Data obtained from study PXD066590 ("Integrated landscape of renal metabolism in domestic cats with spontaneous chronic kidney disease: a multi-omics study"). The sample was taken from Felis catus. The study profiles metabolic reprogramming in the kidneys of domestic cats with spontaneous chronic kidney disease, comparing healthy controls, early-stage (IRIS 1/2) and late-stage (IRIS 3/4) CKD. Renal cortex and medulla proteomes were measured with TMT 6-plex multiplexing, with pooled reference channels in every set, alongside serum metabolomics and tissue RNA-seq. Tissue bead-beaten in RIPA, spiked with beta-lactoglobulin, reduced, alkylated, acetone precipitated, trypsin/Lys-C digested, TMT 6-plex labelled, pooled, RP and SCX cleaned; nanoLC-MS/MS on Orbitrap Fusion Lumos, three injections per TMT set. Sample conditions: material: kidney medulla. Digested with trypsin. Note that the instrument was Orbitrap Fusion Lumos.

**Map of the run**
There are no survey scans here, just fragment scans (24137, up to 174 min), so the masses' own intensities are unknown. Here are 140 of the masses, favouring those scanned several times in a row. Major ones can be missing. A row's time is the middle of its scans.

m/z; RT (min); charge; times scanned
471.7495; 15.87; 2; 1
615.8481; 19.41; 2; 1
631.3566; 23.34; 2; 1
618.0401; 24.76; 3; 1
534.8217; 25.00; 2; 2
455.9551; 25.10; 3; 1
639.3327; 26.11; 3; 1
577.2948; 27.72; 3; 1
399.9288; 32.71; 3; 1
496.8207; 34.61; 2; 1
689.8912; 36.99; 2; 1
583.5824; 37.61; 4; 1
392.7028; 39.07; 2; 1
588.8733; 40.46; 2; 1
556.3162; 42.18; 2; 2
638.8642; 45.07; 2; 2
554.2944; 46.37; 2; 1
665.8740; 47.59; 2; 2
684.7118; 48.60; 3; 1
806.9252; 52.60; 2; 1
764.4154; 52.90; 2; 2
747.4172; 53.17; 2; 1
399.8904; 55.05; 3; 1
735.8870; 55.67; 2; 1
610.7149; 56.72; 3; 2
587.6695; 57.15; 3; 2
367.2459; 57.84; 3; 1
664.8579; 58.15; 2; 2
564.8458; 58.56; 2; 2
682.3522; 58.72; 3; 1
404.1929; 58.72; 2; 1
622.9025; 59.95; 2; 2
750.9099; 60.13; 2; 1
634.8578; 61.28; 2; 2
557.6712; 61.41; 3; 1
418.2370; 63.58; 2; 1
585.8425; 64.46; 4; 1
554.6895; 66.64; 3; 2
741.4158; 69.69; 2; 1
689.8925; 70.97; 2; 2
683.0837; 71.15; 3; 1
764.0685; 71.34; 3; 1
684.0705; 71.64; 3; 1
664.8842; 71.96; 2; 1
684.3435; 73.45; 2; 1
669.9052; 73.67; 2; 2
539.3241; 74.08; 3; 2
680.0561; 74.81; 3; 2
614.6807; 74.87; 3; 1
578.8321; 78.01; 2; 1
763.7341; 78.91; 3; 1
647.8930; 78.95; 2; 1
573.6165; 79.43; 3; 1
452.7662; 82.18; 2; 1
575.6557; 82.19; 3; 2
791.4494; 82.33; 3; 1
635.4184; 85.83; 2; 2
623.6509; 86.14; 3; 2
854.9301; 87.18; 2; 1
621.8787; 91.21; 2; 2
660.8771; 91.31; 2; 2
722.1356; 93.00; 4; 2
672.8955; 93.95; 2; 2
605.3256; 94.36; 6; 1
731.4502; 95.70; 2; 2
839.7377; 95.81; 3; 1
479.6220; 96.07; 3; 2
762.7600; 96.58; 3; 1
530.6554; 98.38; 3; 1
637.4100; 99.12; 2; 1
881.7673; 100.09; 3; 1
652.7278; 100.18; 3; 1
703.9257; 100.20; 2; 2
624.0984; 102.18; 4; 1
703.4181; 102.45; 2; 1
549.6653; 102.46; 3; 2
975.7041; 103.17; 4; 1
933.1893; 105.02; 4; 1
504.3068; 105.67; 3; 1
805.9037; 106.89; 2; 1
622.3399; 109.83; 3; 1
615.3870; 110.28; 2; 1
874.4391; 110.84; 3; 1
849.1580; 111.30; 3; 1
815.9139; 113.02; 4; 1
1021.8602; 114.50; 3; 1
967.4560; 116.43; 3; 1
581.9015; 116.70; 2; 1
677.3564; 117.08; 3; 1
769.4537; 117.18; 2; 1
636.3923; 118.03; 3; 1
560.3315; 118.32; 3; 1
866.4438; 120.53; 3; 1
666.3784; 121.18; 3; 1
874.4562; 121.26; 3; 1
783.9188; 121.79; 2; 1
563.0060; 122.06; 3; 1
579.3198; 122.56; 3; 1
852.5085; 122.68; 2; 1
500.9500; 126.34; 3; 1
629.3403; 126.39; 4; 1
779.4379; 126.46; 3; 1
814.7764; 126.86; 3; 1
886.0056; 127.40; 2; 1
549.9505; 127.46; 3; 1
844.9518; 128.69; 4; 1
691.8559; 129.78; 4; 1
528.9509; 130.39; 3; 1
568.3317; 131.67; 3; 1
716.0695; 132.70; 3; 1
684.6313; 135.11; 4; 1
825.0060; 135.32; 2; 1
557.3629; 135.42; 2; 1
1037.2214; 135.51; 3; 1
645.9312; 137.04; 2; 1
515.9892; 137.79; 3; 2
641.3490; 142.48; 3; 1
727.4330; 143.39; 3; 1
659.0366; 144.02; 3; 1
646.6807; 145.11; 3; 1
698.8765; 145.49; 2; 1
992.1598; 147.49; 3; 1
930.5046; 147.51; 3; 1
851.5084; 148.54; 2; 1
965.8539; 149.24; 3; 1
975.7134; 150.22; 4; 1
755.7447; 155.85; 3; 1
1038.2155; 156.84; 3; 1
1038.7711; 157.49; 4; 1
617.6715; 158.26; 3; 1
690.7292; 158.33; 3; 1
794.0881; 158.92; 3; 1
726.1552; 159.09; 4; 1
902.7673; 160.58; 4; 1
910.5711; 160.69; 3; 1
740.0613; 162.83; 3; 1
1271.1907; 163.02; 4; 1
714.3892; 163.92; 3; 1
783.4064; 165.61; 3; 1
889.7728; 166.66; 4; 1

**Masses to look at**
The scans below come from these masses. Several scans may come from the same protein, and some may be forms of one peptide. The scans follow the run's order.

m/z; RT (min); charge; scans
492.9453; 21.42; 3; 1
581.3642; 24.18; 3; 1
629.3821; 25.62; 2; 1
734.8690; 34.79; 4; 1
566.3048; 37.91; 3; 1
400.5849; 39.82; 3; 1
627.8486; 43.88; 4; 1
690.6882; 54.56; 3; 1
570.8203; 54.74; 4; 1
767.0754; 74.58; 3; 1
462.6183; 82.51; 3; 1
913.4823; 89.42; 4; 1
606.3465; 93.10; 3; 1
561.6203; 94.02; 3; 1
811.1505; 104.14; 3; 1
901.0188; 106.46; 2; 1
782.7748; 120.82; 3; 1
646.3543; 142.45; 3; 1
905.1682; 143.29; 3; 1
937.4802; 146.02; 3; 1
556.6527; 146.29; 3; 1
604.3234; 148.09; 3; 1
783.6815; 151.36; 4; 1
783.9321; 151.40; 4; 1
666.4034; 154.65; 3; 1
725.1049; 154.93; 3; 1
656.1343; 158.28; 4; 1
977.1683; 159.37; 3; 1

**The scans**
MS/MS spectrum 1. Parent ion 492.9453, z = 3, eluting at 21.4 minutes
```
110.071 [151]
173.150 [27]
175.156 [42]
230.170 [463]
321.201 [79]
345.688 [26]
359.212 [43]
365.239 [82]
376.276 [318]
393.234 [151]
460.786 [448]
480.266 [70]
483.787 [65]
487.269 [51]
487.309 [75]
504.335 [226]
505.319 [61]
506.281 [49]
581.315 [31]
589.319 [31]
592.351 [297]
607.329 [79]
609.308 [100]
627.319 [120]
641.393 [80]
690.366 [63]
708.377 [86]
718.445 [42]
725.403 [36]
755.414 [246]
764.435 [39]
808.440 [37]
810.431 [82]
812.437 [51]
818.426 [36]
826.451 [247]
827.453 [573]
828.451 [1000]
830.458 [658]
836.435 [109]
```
Annotation: [(230.170, "intact tag"), (376.276, "y1+"), (504.335, "y2+"), (110.071, "imm. H"), (836.435, "b5+"), (708.377, "b4+"), (641.393, "y3+"), (321.201, "y3++"), (607.329, "b3+"), (487.309, "y2-NH3+"), (690.366, "b4-H2O+"), (487.269, "parent-NH3+++"), (506.281, "b2+"), (359.212, "b1+"), (808.440, "a5+"), (818.426, "b5-H2O+"), (589.319, "b3-H2O+")]
Possible sequences:
1. (+229.16)-EFTTQHQK(+229.16) 99%
Source protein: LIM zinc-binding domain-containing protein (LIMA1, A0ABI8ABU0)

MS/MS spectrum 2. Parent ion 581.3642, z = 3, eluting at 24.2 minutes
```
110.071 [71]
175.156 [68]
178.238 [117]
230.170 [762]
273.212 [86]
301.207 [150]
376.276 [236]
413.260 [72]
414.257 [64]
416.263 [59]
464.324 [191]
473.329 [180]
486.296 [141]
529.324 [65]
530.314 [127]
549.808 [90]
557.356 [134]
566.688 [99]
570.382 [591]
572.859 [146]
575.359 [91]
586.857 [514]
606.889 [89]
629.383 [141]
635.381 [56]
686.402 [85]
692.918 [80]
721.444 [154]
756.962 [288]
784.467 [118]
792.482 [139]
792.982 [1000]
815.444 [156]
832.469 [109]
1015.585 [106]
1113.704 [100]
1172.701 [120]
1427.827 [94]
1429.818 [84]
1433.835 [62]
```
Annotation: [(230.170, "intact tag"), (570.382, "y3+"), (586.857, "b7++"), (376.276, "y1+"), (464.324, "y4++"), (473.329, "y2+"), (815.444, "b6+"), (721.444, "y9++"), (301.207, "b1+"), (629.383, "b4+"), (557.356, "y6++"), (530.314, "b3+"), (1172.701, "b7+"), (1113.704, "y6+"), (575.359, "parent-H2O+++"), (606.889, "y7++"), (273.212, "a1+"), (686.402, "b5+"), (635.381, "b8++")]
Possible sequences:
1. (+229.16)-ATQVGEK(+229.16)PPK(+229.16) 99%
Source protein: WH1 domain-containing protein (VASP, A0ABI8AJN7)

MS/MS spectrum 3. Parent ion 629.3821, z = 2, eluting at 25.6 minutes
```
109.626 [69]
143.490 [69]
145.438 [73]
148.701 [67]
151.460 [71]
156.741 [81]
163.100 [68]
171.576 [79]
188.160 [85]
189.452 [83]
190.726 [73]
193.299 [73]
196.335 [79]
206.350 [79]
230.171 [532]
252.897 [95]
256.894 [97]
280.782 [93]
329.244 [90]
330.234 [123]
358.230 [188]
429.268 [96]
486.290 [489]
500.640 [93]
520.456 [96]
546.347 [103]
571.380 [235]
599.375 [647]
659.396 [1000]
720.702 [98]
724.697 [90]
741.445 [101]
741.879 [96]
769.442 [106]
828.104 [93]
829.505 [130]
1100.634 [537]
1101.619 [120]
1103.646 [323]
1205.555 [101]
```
Annotation: [(659.396, "y4+"), (599.375, "b4+"), (230.171, "intact tag"), (486.290, "b3+"), (571.380, "a4+"), (358.230, "b1+"), (829.505, "y6+"), (330.234, "a1+"), (429.268, "b2+")]
Possible sequences:
1. (+229.16)-QAGIPEGK(+229.16) 80%
Source protein: Major facilitator superfamily (MFS) profile domain-containing protein (SLC2A11, A0ABI8A7Y6), if the peptide is right

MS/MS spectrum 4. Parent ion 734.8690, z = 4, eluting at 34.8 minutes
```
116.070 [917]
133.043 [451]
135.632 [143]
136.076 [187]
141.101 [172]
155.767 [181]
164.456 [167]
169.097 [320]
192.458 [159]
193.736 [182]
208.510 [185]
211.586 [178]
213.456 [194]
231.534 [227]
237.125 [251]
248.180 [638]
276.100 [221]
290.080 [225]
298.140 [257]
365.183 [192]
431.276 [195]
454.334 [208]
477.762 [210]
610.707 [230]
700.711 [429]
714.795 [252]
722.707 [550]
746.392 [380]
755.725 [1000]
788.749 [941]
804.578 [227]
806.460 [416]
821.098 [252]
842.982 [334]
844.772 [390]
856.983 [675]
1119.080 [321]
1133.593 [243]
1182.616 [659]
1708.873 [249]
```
Annotation: [(755.725, "b16+++"), (788.749, "b17+++"), (116.070, "y1+"), (1182.616, "b17++"), (722.707, "b15+++"), (133.043, "imm. C(cam)"), (844.772, "b19+++"), (298.140, "internal-PAE"), (821.098, "b18+++"), (276.100, "y2+"), (136.076, "imm. Y")]
Possible sequences:
1. (+229.16)-YTC(+57.02)QVTHEGSTVEK(+229.16)SVVPAEC(+57.02)P 90%
Source protein: IgG lambda chain constant region (A0A291NH60)

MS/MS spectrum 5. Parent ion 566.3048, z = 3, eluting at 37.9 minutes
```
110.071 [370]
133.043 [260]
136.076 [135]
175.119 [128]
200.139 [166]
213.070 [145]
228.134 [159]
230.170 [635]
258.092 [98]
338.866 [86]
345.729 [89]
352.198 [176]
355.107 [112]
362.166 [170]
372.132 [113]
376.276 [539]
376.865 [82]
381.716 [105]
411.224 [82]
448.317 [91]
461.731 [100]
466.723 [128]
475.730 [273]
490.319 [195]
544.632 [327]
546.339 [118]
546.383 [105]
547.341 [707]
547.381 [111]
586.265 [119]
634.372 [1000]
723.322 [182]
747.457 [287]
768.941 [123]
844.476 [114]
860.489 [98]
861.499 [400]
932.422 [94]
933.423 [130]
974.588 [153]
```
Annotation: [(634.372, "y4+"), (547.341, "y3+"), (230.170, "intact tag"), (376.276, "y1+"), (861.499, "y6+"), (110.071, "imm. H"), (747.457, "y5+"), (475.730, "b8++"), (133.043, "a1+"), (490.319, "y2+"), (723.322, "b6+"), (352.198, "internal-LTH"), (362.166, "b6++"), (200.139, "internal-NL-CO"), (228.134, "internal-NL"), (974.588, "y7+"), (933.423, "b8-NH3+"), (466.723, "b8-H2O++"), (768.941, "y12++"), (586.265, "b5+"), (844.476, "y6-NH3+"), (372.132, "b3+"), (355.107, "b3-NH3+"), (258.092, "b2+")]
Possible sequences:
1. C(+57.02)PNLTHLNLSGNK(+229.16) 99%
Source protein: Acidic leucine-rich nuclear phosphoprotein 32 family member (ANP32A, A0ABI7Z329)

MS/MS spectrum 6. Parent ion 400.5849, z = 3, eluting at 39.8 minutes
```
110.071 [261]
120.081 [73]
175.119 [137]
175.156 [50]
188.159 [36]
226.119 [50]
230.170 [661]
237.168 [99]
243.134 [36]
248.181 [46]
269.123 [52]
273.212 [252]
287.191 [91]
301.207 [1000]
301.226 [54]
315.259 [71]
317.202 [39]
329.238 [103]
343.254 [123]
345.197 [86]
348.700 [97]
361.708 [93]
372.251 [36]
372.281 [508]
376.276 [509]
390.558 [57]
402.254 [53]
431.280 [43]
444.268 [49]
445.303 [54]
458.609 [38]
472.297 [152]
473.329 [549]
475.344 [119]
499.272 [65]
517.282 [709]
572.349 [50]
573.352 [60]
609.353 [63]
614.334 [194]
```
Annotation: [(301.207, "b1+"), (517.282, "b3+"), (230.170, "intact tag"), (473.329, "y2+"), (376.276, "y1+"), (273.212, "a1+"), (614.334, "b4+"), (237.168, "y2++"), (499.272, "b3-H2O+"), (402.254, "b2+")]
Possible sequences:
1. (+229.16)-ATDPLPK(+229.16) 98%
Source protein: Glycine amidinotransferase (GATM, A0ABI8A4C5)

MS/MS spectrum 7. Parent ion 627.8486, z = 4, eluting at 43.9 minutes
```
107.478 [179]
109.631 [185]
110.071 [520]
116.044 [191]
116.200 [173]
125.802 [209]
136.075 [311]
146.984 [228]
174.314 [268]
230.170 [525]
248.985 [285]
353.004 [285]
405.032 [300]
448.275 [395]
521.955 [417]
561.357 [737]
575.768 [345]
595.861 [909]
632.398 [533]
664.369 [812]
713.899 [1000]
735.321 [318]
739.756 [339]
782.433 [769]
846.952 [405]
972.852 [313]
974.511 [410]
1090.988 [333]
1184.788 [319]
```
Annotation: [(713.899, "y11++"), (664.369, "y10++"), (782.433, "y12++"), (561.357, "b3+"), (632.398, "b4+"), (230.170, "intact tag"), (110.071, "imm. H"), (521.955, "y12+++"), (974.511, "b16++"), (846.952, "y13++"), (448.275, "b2+")]
Possible sequences:
1. (+229.16)-AFLASPEHVNRPINGN(+0.98)GK(+229.16)Q 65%
2. (+229.16)-AFLASPEHVNRPINGNGK(+229.16)Q(+0.98) 15%
3. (+229.16)-AFLASPEHVNRPIN(+0.98)GNGK(+229.16)Q 5%
Source protein: glutathione transferase (GSTP1, A0ABI7Z468)

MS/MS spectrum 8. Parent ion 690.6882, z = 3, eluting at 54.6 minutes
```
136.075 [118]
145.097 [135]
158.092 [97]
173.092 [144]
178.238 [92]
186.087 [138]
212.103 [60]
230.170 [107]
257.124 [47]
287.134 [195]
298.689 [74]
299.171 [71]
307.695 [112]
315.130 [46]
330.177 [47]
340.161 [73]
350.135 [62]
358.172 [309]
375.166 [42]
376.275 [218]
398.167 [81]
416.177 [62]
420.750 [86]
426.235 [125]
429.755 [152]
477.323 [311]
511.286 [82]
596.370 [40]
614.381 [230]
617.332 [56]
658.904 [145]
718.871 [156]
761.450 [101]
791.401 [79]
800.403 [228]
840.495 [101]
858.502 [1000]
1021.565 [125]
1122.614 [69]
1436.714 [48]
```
Annotation: [(858.502, "y5+"), (477.323, "y2+"), (358.172, "b4+"), (614.381, "y3+"), (800.403, "y11++"), (376.275, "y1+"), (287.134, "b3+"), (718.871, "y10++"), (429.755, "y5++"), (173.092, "b2+"), (186.087, "internal-AN"), (145.097, "a2+"), (1021.565, "y6+"), (136.075, "imm. Y"), (307.695, "y3++"), (230.170, "intact tag"), (761.450, "y4+"), (840.495, "y5-H2O+"), (158.092, "internal-AN-CO"), (420.750, "y5-H2O++"), (511.286, "y6++"), (791.401, "y11-H2O++"), (298.689, "y3-H2O++"), (340.161, "b4-H2O+"), (299.171, "internal-NAI"), (1122.614, "y7+"), (416.177, "internal-GEQT"), (350.135, "internal-YGE"), (617.332, "y8-NH3++"), (330.177, "a4+"), (257.124, "internal-ANA"), (315.130, "internal-GEQ"), (596.370, "y3-H2O+")]
Possible sequences:
1. TANAIYGEQTYPFHTK(+229.16) 99%
Source protein: Serpin B10 (SERPINB10, A0ABI7X796)

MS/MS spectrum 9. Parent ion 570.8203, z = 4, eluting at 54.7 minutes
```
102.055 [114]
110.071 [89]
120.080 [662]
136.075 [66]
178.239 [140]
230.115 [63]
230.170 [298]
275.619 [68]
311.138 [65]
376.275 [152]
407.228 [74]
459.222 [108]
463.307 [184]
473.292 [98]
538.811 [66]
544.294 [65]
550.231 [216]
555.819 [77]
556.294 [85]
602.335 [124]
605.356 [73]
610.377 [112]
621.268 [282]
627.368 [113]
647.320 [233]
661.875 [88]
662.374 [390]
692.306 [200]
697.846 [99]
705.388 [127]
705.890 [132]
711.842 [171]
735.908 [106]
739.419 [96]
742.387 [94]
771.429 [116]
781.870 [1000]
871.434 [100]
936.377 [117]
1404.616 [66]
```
Annotation: [(120.080, "imm. F"), (662.374, "b8++"), (230.170, "intact tag"), (463.307, "y2+"), (376.275, "y1+"), (771.429, "b10++"), (102.055, "imm. E"), (610.377, "y3+"), (735.908, "b9++"), (739.419, "y4+"), (110.071, "imm. H"), (555.819, "b6++"), (605.356, "b7++")]
Possible sequences:
1. (+229.16)-K(+229.16)HPDSSVNFAEFSK(+229.16) 99%
Source protein: High mobility group protein B2 (HMGB2, A0ABI7ZNP3)

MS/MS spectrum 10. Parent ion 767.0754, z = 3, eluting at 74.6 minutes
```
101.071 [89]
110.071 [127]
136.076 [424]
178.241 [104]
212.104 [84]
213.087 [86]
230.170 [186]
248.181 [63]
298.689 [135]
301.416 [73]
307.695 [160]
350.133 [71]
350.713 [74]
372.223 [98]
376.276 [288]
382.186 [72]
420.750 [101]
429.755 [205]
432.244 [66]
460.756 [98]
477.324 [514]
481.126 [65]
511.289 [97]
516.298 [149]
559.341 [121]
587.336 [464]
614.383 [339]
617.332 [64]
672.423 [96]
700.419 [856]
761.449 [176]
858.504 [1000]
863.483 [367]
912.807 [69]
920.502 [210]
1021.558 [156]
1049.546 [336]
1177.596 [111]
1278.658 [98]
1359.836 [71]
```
Against scan 8, this peptide measures about 229.16 Da heavier. Recurring here: scan 8's y2+, y3+, y3++, y4+, y5+, y5++, y6+ and y6++. Shifted by that mass: scan 8's b3+ to 516.298, b4+ to 587.336.
Annotation: [(858.504, "y5+"), (700.419, "b5+"), (477.324, "y2+"), (587.336, "b4+"), (136.076, "imm. Y"), (863.483, "b6+"), (614.383, "y3+"), (1049.546, "b8+"), (376.276, "y1+"), (920.502, "b7+"), (429.755, "y5++"), (230.170, "intact tag"), (761.449, "y4+"), (307.695, "y3++"), (1021.558, "y6+"), (516.298, "b3+"), (298.689, "y3-H2O++"), (110.071, "imm. H"), (559.341, "a4+"), (1177.596, "b9+"), (420.750, "y5-H2O++"), (1278.658, "b10+"), (372.223, "y4-H2O++"), (511.289, "y6++"), (672.423, "a5+"), (101.071, "imm. Q"), (382.186, "internal-PFH"), (350.133, "internal-YGE"), (617.332, "y8-NH3++")]
Possible sequences:
1. (+229.16)-TANAIYGEQTYPFHTK(+229.16) 99%
Source protein: Serpin B10 (SERPINB10, A0ABI7X796)

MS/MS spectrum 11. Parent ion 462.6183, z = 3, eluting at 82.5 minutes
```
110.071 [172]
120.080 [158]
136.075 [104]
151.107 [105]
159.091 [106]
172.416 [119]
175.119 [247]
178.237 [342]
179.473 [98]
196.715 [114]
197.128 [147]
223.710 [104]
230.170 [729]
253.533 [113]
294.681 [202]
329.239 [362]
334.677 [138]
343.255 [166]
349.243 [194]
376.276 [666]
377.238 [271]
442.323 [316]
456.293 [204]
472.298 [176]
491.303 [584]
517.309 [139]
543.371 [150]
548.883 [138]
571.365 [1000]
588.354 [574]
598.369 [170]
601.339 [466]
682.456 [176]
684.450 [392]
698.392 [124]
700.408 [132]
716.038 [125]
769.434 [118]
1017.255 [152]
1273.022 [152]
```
Annotation: [(571.365, "b3+"), (230.170, "intact tag"), (376.276, "y1+"), (491.303, "y2+"), (588.354, "y3+"), (684.450, "b4+"), (329.239, "b1+"), (442.323, "b2+"), (294.681, "y3++"), (543.371, "a3+")]
Possible sequences:
1. (+229.16)-VIELNPDK(+229.16) 99%
Source protein: FAD/NAD(P)-binding domain-containing protein (CBLIF, A0ABI7X8H4)

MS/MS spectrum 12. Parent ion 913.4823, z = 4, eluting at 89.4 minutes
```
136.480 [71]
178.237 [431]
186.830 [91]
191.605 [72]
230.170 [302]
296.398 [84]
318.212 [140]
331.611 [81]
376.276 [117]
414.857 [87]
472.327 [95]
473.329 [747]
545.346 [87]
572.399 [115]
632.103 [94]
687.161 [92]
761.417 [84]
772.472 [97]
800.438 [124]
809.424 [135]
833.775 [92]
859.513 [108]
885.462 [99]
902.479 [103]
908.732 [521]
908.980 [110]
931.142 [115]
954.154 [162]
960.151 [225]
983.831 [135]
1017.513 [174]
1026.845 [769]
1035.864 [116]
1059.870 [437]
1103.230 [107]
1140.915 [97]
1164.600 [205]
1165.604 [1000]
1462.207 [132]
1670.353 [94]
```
Annotation: [(1026.845, "b23+++"), (473.329, "y2+"), (908.732, "parent-H2O++++"), (1059.870, "b24+++"), (230.170, "intact tag"), (960.151, "b21+++"), (983.831, "b22+++"), (809.424, "b17+++"), (376.276, "y1+"), (1035.864, "y23+++"), (931.142, "b20+++"), (572.399, "y3+"), (908.980, "parent-NH3++++"), (859.513, "y6+"), (1103.230, "y25+++"), (772.472, "y5+"), (545.346, "b3+"), (761.417, "b5+")]
Possible sequences:
1. (+229.16)-LTTSEASYQSERVEEK(+229.16)ETTYSAEVPK(+229.16) as its M+1 isotope 90%
Source protein: LIM domain 7 (LMO7, A0ABI7W017)

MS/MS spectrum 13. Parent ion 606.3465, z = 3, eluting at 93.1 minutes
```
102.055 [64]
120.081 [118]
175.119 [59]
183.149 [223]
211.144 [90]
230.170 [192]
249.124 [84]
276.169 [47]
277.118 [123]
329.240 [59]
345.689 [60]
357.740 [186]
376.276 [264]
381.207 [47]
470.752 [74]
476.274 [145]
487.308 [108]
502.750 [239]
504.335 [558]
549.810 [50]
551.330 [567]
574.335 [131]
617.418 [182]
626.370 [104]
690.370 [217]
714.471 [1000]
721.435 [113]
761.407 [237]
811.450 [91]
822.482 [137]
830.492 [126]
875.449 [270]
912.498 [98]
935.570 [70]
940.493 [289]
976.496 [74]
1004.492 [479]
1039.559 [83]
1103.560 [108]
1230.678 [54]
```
Annotation: [(714.471, "y4+"), (504.335, "y2+"), (1004.492, "b7+"), (940.493, "b7-CH4SO+"), (875.449, "b6+"), (376.276, "y1+"), (761.407, "b5+"), (183.149, "internal-PI-CO"), (690.370, "b4+"), (230.170, "intact tag"), (357.740, "y4++"), (617.418, "y3+"), (476.274, "b2+"), (1103.560, "b8+"), (487.308, "y2-NH3+"), (626.370, "b4-CH4SO+"), (811.450, "b6-CH4SO+"), (211.144, "internal-PI"), (1039.559, "b8-CH4SO+"), (976.496, "a7+"), (102.055, "imm. E"), (329.240, "b1+")]
Possible sequences:
1. (+229.16)-VM(+15.99)VDANEVPIQK(+229.16) 99%
Source protein: Glycine amidinotransferase (GATM, A0ABI8A4C5)

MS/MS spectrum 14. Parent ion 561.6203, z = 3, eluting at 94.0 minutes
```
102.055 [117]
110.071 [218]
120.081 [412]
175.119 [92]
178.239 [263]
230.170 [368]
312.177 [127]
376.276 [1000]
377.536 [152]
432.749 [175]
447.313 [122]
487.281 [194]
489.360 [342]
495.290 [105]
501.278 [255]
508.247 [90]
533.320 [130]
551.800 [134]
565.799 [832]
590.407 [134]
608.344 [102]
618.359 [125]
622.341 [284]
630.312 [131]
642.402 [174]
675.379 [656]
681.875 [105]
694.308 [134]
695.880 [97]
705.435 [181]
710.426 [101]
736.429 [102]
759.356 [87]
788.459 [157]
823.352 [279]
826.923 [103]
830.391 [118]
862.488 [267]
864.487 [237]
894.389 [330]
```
Annotation: nothing assigned
Possible sequences: not identified

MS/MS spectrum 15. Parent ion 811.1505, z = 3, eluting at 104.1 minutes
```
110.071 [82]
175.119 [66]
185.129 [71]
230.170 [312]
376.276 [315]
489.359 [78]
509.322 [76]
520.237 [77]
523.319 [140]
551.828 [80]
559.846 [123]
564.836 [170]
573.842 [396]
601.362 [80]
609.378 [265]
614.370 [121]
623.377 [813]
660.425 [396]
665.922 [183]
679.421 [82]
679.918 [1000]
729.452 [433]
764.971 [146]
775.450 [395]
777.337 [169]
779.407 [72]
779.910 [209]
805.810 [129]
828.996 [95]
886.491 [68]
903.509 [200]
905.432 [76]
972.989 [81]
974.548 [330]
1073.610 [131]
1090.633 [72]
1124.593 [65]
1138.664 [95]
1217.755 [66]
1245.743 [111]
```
Annotation: [(679.918, "b8++"), (623.377, "b7++"), (729.452, "b9++"), (573.842, "b6++"), (660.425, "y4+"), (775.450, "y5+"), (974.548, "y7+"), (376.276, "y1+"), (230.170, "intact tag"), (903.509, "y6+"), (564.836, "b6-H2O++"), (764.971, "b10++"), (523.319, "b5++"), (1073.610, "y8+"), (614.370, "b7-H2O++"), (1245.743, "b7+"), (828.996, "b11++"), (489.359, "y2+"), (886.491, "y6-NH3+"), (1217.755, "a7+")]
Possible sequences:
1. (+229.16)-DLK(+229.16)ETTVLVAQN(+0.98)GNIK(+229.16) 99%
Source protein: Versican core protein (VCAN, A0ABI7Z9G7)

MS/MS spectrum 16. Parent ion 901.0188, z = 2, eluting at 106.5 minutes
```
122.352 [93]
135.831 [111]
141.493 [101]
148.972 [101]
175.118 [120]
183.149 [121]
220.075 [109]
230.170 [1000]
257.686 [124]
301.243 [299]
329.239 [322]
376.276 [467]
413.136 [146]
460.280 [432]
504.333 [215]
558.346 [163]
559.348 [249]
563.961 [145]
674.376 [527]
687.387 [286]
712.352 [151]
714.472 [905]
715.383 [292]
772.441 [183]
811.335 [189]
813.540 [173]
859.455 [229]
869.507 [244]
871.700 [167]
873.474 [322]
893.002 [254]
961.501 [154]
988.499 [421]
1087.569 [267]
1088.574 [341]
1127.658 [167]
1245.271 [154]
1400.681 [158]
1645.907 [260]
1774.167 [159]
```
Against scan 13, this peptide measures about 15.99 Da lighter. The peaks in common include scan 13's b1+, y1+, y2+ and y4+. Shifted by that mass: scan 13's b2+ to 460.280, b4+ to 674.376, b6+ to 859.455, b7+ to 988.499, b8+ to 1087.569.
Annotation: [(230.170, "intact tag"), (714.472, "y4+"), (674.376, "b4+"), (376.276, "y1+"), (460.280, "b2+"), (988.499, "b7+"), (1088.574, "b8+ isotope"), (329.239, "b1+"), (301.243, "a1+"), (1087.569, "b8+"), (559.348, "b3+"), (859.455, "b6+"), (504.333, "y2+"), (813.540, "y5+"), (1127.658, "y8+")]
Possible sequences:
1. (+229.16)-VMVDANEVPIQK(+229.16) 99%
Source protein: Glycine amidinotransferase (GATM, A0ABI8A4C5)

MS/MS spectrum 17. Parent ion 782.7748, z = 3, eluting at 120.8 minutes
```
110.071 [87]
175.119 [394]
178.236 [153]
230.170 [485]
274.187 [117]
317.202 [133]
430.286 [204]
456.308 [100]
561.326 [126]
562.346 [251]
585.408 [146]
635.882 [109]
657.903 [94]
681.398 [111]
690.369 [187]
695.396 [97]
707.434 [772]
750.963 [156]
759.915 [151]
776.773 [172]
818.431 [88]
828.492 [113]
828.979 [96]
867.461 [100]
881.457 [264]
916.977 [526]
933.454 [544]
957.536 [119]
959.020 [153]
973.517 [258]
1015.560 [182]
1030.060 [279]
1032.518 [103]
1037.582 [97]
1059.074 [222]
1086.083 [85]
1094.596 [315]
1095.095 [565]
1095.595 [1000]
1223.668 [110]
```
Annotation: [(707.434, "y10++"), (933.454, "b6+"), (916.977, "b12++"), (230.170, "intact tag"), (175.119, "y1+"), (1030.060, "b14++"), (881.457, "b11++"), (973.517, "b13++"), (430.286, "b2+"), (690.369, "b4+"), (1015.560, "y15++"), (776.773, "parent-H2O+++"), (959.020, "y14++"), (759.915, "b9++"), (585.408, "y5+"), (317.202, "b1+"), (561.326, "b3+"), (957.536, "y8+"), (828.492, "y7+"), (1032.518, "b7+"), (695.396, "b8++"), (828.979, "y12++"), (657.903, "y9++"), (818.431, "b5+")]
Possible sequences:
1. (+229.16)-SLMEQDVK(+229.16)ENEALLLR 99%
Source protein: PH domain-containing protein (FERMT2, A0ABI7WSM4)

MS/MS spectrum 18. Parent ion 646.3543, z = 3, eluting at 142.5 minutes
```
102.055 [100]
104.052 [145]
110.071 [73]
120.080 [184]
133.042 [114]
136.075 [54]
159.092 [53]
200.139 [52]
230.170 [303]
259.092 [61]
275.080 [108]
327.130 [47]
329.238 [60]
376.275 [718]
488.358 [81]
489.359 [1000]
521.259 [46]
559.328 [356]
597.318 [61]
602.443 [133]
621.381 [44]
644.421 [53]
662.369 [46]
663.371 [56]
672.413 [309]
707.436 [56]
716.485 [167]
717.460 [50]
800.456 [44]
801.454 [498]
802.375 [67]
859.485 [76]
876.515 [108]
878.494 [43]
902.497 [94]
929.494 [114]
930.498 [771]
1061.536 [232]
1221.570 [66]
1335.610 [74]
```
Annotation: [(489.359, "y2+"), (930.498, "b6+"), (376.275, "y1+"), (801.454, "b5+"), (559.328, "b3+"), (672.413, "b4+"), (230.170, "intact tag"), (1061.536, "b7+"), (716.485, "y4+"), (104.052, "imm. M"), (602.443, "y3+"), (133.042, "imm. C(cam)"), (275.080, "internal-C(+57.02)N"), (876.515, "y5+"), (102.055, "imm. E"), (902.497, "a6+"), (859.485, "y5-NH3+"), (1335.610, "b9+"), (1221.570, "b8+"), (259.092, "internal-EE"), (329.238, "b1+"), (644.421, "a4+")]
Possible sequences:
1. (+229.16)-VTEIEEMC(+57.02)NILK(+229.16) 99%
Source protein: Glycine amidinotransferase (GATM, A0ABI8A4C5)

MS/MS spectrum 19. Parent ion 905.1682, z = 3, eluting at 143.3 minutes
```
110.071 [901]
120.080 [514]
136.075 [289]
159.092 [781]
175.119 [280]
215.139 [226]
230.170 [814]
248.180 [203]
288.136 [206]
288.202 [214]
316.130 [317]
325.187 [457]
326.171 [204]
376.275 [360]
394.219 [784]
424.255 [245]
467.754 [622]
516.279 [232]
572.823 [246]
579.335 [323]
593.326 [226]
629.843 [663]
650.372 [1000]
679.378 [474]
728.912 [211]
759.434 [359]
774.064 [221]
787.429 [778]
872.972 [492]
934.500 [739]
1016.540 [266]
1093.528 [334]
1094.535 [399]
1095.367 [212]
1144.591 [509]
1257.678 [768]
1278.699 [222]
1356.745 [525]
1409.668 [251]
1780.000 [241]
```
Annotation: [(650.372, "b4+"), (110.071, "imm. H"), (230.170, "intact tag"), (394.219, "b5++"), (787.429, "b5+"), (1257.678, "y11+"), (934.500, "b6+"), (629.843, "b9++"), (467.754, "b6++"), (1356.745, "y12+"), (120.080, "imm. F"), (1144.591, "y10+"), (679.378, "b10++"), (325.187, "internal-PIN"), (759.434, "a5+"), (579.335, "b3+"), (136.075, "imm. Y"), (175.119, "y1+"), (1016.540, "y9+"), (572.823, "b8++"), (424.255, "internal-PINV"), (1780.000, "y16+"), (516.279, "b7++"), (288.202, "y2+"), (728.912, "b11++")]
Possible sequences:
1. (+229.16)-SVYAHFPINVVIQENGSLVEIR 99%
Source protein: Large ribosomal subunit protein uL6 (RPL9, A0ABI7YIU2)

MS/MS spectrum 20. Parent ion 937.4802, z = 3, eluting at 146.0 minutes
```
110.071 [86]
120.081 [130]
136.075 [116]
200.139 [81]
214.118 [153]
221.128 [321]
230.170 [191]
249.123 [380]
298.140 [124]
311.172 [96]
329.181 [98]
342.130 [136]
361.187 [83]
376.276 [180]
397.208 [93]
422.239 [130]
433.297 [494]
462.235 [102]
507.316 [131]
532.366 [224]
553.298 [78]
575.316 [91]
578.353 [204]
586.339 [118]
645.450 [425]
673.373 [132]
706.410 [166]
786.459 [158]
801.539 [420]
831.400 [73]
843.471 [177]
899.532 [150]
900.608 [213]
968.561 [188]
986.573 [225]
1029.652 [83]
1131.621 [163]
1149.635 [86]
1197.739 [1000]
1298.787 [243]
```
Annotation: [(986.573, "b7+"), (578.353, "y3+"), (230.170, "intact tag"), (968.561, "b7-H2O+"), (376.276, "y1+"), (843.471, "y5+"), (706.410, "y4+"), (1131.621, "b8-H2O+"), (786.459, "b5+"), (899.532, "b6+"), (342.130, "internal-PED"), (673.373, "b4+"), (507.316, "y2+"), (422.239, "y5++"), (120.081, "imm. F"), (586.339, "b3+"), (136.075, "imm. Y"), (110.071, "imm. H"), (1149.635, "b8+"), (831.400, "y12++")]
Possible sequences:
1. (+229.16)-NLESLLSYPEDFAC(+57.02)VHQAMK(+229.16) 99%
Source protein: Serpin domain-containing protein (SERPING1, A0ABI7Y7Z6)

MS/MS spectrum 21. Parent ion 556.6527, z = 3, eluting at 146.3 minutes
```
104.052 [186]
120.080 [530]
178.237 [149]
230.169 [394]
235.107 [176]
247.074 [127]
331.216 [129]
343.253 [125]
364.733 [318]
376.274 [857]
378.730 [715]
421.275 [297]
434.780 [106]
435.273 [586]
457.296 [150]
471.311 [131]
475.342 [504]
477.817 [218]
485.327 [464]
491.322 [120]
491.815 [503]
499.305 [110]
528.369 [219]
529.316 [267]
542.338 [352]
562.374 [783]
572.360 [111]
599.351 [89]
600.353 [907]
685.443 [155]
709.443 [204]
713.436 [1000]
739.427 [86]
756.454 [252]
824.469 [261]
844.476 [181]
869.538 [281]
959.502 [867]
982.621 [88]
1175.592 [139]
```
Annotation: [(713.436, "b5+"), (600.353, "b4+"), (959.502, "b7+"), (376.274, "y1+"), (562.374, "y3+"), (120.080, "imm. F"), (475.342, "y2+"), (230.169, "intact tag"), (529.316, "b3+"), (824.469, "y5+"), (709.443, "y4+"), (104.052, "imm. M"), (844.476, "b6+"), (235.107, "internal-FS"), (685.443, "a5+"), (1175.592, "b9-H2O+"), (247.074, "internal-MD"), (343.253, "b1+"), (572.360, "a4+")]
Possible sequences:
1. (+229.16)-LGEALMDFSVK(+229.16) 99%
Source protein: Serpin domain-containing protein (SERPING1, A0ABI7Y7Z6)

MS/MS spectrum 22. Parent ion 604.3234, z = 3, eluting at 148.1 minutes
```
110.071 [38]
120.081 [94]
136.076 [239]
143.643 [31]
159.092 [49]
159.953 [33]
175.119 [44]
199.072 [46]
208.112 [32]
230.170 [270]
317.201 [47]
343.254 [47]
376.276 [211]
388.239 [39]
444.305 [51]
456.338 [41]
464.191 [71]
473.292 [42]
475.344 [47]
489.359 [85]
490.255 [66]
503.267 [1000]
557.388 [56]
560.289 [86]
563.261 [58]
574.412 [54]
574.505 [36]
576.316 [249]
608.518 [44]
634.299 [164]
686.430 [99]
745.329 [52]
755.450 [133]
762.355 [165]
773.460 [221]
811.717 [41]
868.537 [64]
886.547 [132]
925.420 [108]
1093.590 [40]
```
Annotation: [(230.170, "intact tag"), (136.076, "imm. Y"), (773.460, "b5+"), (762.355, "y6+"), (634.299, "y5+"), (755.450, "b5-H2O+"), (886.547, "b6+"), (925.420, "y7+"), (686.430, "b4+"), (464.191, "y3+"), (868.537, "b6-H2O+"), (563.261, "y4+"), (557.388, "b3+"), (745.329, "y6-NH3+"), (444.305, "b2+"), (343.254, "b1+"), (175.119, "y1+")]
Possible sequences:
1. (+229.16)-LTLESLYQAVC(+57.02)ER 99%
Source protein: Ubiquitin carboxyl-terminal hydrolase (USP4, A0ABI7ZS86)

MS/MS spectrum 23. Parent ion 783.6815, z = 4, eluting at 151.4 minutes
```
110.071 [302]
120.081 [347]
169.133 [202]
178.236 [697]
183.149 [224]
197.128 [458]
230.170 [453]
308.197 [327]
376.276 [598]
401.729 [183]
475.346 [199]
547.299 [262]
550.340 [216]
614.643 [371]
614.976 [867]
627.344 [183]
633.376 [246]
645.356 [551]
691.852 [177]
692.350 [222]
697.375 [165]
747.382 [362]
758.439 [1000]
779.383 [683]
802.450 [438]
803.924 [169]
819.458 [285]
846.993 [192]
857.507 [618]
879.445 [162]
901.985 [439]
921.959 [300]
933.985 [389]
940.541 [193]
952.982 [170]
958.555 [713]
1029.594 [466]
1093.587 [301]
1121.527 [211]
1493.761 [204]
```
Annotation: [(758.439, "b5+"), (958.555, "b7+"), (779.383, "y11++"), (857.507, "b6+"), (376.276, "y1+"), (645.356, "b4+"), (1029.594, "y7-CH4SO+"), (197.128, "internal-PV"), (230.170, "intact tag"), (901.985, "y14-CH4SO++"), (933.985, "y14++"), (747.382, "y11-CH4SO++"), (308.197, "internal-PPI"), (110.071, "imm. H"), (1093.587, "y7+"), (819.458, "y5-CH4SO+"), (547.299, "y7++"), (633.376, "y4-CH4SO+"), (550.340, "y3+"), (1493.761, "y11-CH4SO+"), (169.133, "internal-PV-CO"), (940.541, "b7-H2O+"), (627.344, "b4-H2O+"), (697.375, "y4+")]
Possible sequences:
1. (+229.16)-AGWTIVTPPIPVIPDDHPLWM(+15.99)SSK(+229.16) 90%
Source protein: Glycine amidinotransferase (GATM, A0ABI8A4C5)

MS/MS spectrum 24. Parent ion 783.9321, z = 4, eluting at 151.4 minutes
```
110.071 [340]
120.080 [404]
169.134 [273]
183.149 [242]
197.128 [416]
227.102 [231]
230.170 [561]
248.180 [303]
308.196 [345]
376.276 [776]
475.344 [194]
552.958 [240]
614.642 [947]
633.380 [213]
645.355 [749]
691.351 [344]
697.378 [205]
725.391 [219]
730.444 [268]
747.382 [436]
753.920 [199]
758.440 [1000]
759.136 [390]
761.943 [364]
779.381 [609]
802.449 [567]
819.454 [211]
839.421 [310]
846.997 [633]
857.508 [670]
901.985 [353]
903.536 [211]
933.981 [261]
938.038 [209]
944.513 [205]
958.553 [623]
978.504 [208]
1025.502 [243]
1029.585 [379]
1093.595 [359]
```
Annotation: [(758.440, "b5+"), (376.276, "y1+"), (645.355, "b4+"), (857.508, "b6+"), (958.553, "b7+"), (779.381, "y11++"), (230.170, "intact tag"), (747.382, "y11-CH4SO++"), (1093.595, "y7+"), (901.985, "y14-CH4SO++"), (308.196, "internal-PPI"), (110.071, "imm. H"), (730.444, "a5+"), (933.981, "y14++"), (725.391, "y17+++"), (633.380, "y4-CH4SO+"), (819.454, "y5-CH4SO+"), (697.378, "y4+"), (944.513, "y23+++")]
Possible sequences:
1. (+229.16)-AGWTIVTPPIPVIPDDHPLWM(+15.99)SSK(+229.16) as its M+1 isotope 90%
Source protein: Glycine amidinotransferase (GATM, A0ABI8A4C5)

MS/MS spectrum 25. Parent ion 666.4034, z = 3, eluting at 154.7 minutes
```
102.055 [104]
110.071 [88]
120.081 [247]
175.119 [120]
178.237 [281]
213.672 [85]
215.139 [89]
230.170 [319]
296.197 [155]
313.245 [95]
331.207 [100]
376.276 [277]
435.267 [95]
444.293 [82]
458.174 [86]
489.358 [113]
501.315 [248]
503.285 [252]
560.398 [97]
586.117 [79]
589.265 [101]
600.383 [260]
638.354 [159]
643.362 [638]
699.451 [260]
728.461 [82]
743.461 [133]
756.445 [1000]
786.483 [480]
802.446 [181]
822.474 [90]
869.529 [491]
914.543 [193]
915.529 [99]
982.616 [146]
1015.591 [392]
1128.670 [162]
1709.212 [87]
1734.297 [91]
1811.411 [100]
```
Annotation: [(756.445, "b5+"), (643.362, "b4+"), (869.529, "b6+"), (786.483, "y8+"), (1015.591, "y10+"), (230.170, "intact tag"), (699.451, "y7+"), (600.383, "y6+"), (501.315, "y5+"), (914.543, "y9+"), (1128.670, "y11+"), (982.616, "b7+"), (175.119, "y1+"), (102.055, "imm. E"), (331.207, "y3+"), (215.139, "internal-LT"), (444.293, "y4+")]
Possible sequences:
1. (+229.16)-GNLELILTQSVVGLGVR 99%
Source protein: Large ribosomal subunit protein bL9m (MRPL9, A0ABI7ZCY4)

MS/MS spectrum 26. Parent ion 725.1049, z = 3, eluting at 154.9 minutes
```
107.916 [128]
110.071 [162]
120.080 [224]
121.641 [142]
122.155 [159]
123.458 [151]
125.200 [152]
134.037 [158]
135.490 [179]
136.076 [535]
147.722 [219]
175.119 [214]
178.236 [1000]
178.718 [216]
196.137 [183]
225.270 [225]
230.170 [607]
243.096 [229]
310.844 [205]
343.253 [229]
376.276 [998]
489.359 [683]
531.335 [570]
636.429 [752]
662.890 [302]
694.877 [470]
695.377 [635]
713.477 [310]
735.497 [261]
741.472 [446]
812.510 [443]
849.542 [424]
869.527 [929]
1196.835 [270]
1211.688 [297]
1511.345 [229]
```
Annotation: [(376.276, "y1+"), (869.527, "b7+"), (636.429, "y3+"), (489.359, "y2+"), (230.170, "intact tag"), (531.335, "b3+"), (741.472, "b5+"), (812.510, "b6+"), (849.542, "y5+"), (713.477, "a5+"), (1211.688, "b10+"), (735.497, "y4+"), (343.253, "b1+"), (120.080, "imm. F")]
Possible sequences:
1. (+229.16)-LSTPIAGLDNINVFLK(+229.16) 99%
Source protein: LIM domain 7 (LMO7, A0ABI7W017)

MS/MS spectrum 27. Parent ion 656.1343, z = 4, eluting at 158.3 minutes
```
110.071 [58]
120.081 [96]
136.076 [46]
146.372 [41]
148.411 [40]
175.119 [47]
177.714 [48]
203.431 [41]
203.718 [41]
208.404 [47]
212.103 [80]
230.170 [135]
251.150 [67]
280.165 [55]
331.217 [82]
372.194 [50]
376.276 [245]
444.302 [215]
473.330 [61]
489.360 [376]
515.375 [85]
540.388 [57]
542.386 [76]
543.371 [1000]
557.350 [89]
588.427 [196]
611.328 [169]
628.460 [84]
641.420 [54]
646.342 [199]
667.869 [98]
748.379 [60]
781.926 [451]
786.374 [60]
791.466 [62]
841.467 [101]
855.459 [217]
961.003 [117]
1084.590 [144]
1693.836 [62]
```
Annotation: [(781.926, "b12++"), (489.360, "y2+"), (376.276, "y1+"), (855.459, "b13++"), (646.342, "b4+"), (588.427, "y3+"), (611.328, "b9++"), (1084.590, "b8+"), (230.170, "intact tag"), (961.003, "b15++"), (667.869, "b10++"), (120.081, "imm. F"), (212.103, "internal-PN"), (251.150, "internal-HL"), (110.071, "imm. H")]
Possible sequences:
1. (+229.16)-GMLDPLEVHLLDFPNIVIK(+229.16) 99%
Source protein: MPN domain-containing protein (PRPF8, A0ABI8AJX8)

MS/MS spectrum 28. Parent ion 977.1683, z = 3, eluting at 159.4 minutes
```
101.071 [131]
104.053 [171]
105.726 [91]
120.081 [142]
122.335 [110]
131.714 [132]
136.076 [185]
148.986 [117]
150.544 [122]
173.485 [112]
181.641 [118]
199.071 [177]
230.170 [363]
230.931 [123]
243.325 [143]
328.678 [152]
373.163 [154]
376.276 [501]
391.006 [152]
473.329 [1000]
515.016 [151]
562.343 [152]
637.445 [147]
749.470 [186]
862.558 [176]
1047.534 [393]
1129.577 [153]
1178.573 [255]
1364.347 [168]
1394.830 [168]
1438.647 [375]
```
Annotation: [(473.329, "y2+"), (376.276, "y1+"), (1047.534, "b8+"), (1438.647, "b11+"), (230.170, "intact tag"), (1178.573, "b9+"), (749.470, "y4+"), (136.076, "imm. Y"), (862.558, "y5+"), (104.053, "imm. M"), (101.071, "imm. Q")]
Possible sequences:
1. (+229.16)-LSGWTSADMMELC(+57.02)EVQLYLPK(+229.16) 90%
Source protein: Serpin B10 (SERPINB10, A0ABI7X796)

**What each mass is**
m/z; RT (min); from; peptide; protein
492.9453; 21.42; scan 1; (+229.16)-EFTTQHQK(+229.16); LIMA1
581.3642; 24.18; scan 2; (+229.16)-ATQVGEK(+229.16)PPK(+229.16); VASP
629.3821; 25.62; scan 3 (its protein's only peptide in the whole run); (+229.16)-QAGIPEGK(+229.16) (uncertain); SLC2A11, if the peptide is right (rests on one peptide)
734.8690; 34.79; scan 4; (+229.16)-YTC(+57.02)QVTHEGSTVEK(+229.16)SVVPAEC(+57.02)P; IgG lambda chain constant region (A0A291NH60)
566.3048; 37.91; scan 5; C(+57.02)PNLTHLNLSGNK(+229.16); ANP32A
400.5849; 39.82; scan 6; (+229.16)-ATDPLPK(+229.16); GATM
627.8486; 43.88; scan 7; (+229.16)-AFLASPEHVNRPINGN(+0.98)GK(+229.16)Q (site uncertain); GSTP1
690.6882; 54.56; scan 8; TANAIYGEQTYPFHTK(+229.16); SERPINB10
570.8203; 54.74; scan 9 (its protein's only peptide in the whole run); (+229.16)-K(+229.16)HPDSSVNFAEFSK(+229.16); HMGB2 (rests on one peptide)
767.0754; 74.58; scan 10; (+229.16)-TANAIYGEQTYPFHTK(+229.16); SERPINB10
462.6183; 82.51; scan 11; (+229.16)-VIELNPDK(+229.16); CBLIF
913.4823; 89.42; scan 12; (+229.16)-LTTSEASYQSERVEEK(+229.16)ETTYSAEVPK(+229.16) as its M+1 isotope; LMO7
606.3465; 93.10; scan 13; (+229.16)-VM(+15.99)VDANEVPIQK(+229.16); GATM
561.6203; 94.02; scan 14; unlabelled; -
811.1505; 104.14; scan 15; (+229.16)-DLK(+229.16)ETTVLVAQN(+0.98)GNIK(+229.16); VCAN
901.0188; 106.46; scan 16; (+229.16)-VMVDANEVPIQK(+229.16); GATM
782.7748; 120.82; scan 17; (+229.16)-SLMEQDVK(+229.16)ENEALLLR; FERMT2
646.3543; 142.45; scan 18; (+229.16)-VTEIEEMC(+57.02)NILK(+229.16); GATM
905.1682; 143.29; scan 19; (+229.16)-SVYAHFPINVVIQENGSLVEIR; RPL9
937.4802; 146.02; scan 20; (+229.16)-NLESLLSYPEDFAC(+57.02)VHQAMK(+229.16); SERPING1
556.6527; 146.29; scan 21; (+229.16)-LGEALMDFSVK(+229.16); SERPING1
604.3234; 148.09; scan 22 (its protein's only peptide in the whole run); (+229.16)-LTLESLYQAVC(+57.02)ER; USP4 (rests on one peptide)
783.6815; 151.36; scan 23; (+229.16)-AGWTIVTPPIPVIPDDHPLWM(+15.99)SSK(+229.16); GATM
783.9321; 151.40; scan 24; (+229.16)-AGWTIVTPPIPVIPDDHPLWM(+15.99)SSK(+229.16) as its M+1 isotope; GATM
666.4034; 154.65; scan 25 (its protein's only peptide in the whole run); (+229.16)-GNLELILTQSVVGLGVR; MRPL9 (rests on one peptide)
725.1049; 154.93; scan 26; (+229.16)-LSTPIAGLDNINVFLK(+229.16); LMO7
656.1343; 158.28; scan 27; (+229.16)-GMLDPLEVHLLDFPNIVIK(+229.16); PRPF8
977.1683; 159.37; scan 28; (+229.16)-LSGWTSADMMELC(+57.02)EVQLYLPK(+229.16); SERPINB10

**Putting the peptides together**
- Scans 6, 13, 16, 18, 23 and 24: 4 peptides of Glycine amidinotransferase (GATM, A0ABI8A4C5). These scans cover residues 88-94, 156-167, 365-388 and 402-413 of its 455 residues.
- Scans 8, 10 and 28: 2 peptides of Serpin B10 (SERPINB10, A0ABI7X796). These scans cover residues 109-124 and 272-292 of its 396 residues.
- Scans 12 and 26: 2 peptides of LIM domain 7 (LMO7, A0ABI7W017). These scans cover residues 60-75 and 926-951 of its 1788 residues.
- Scans 20 and 21: 2 peptides of Serpin domain-containing protein (SERPING1, A0ABI7Y7Z6). These scans cover residues 154-164 and 204-223 of its 512 residues.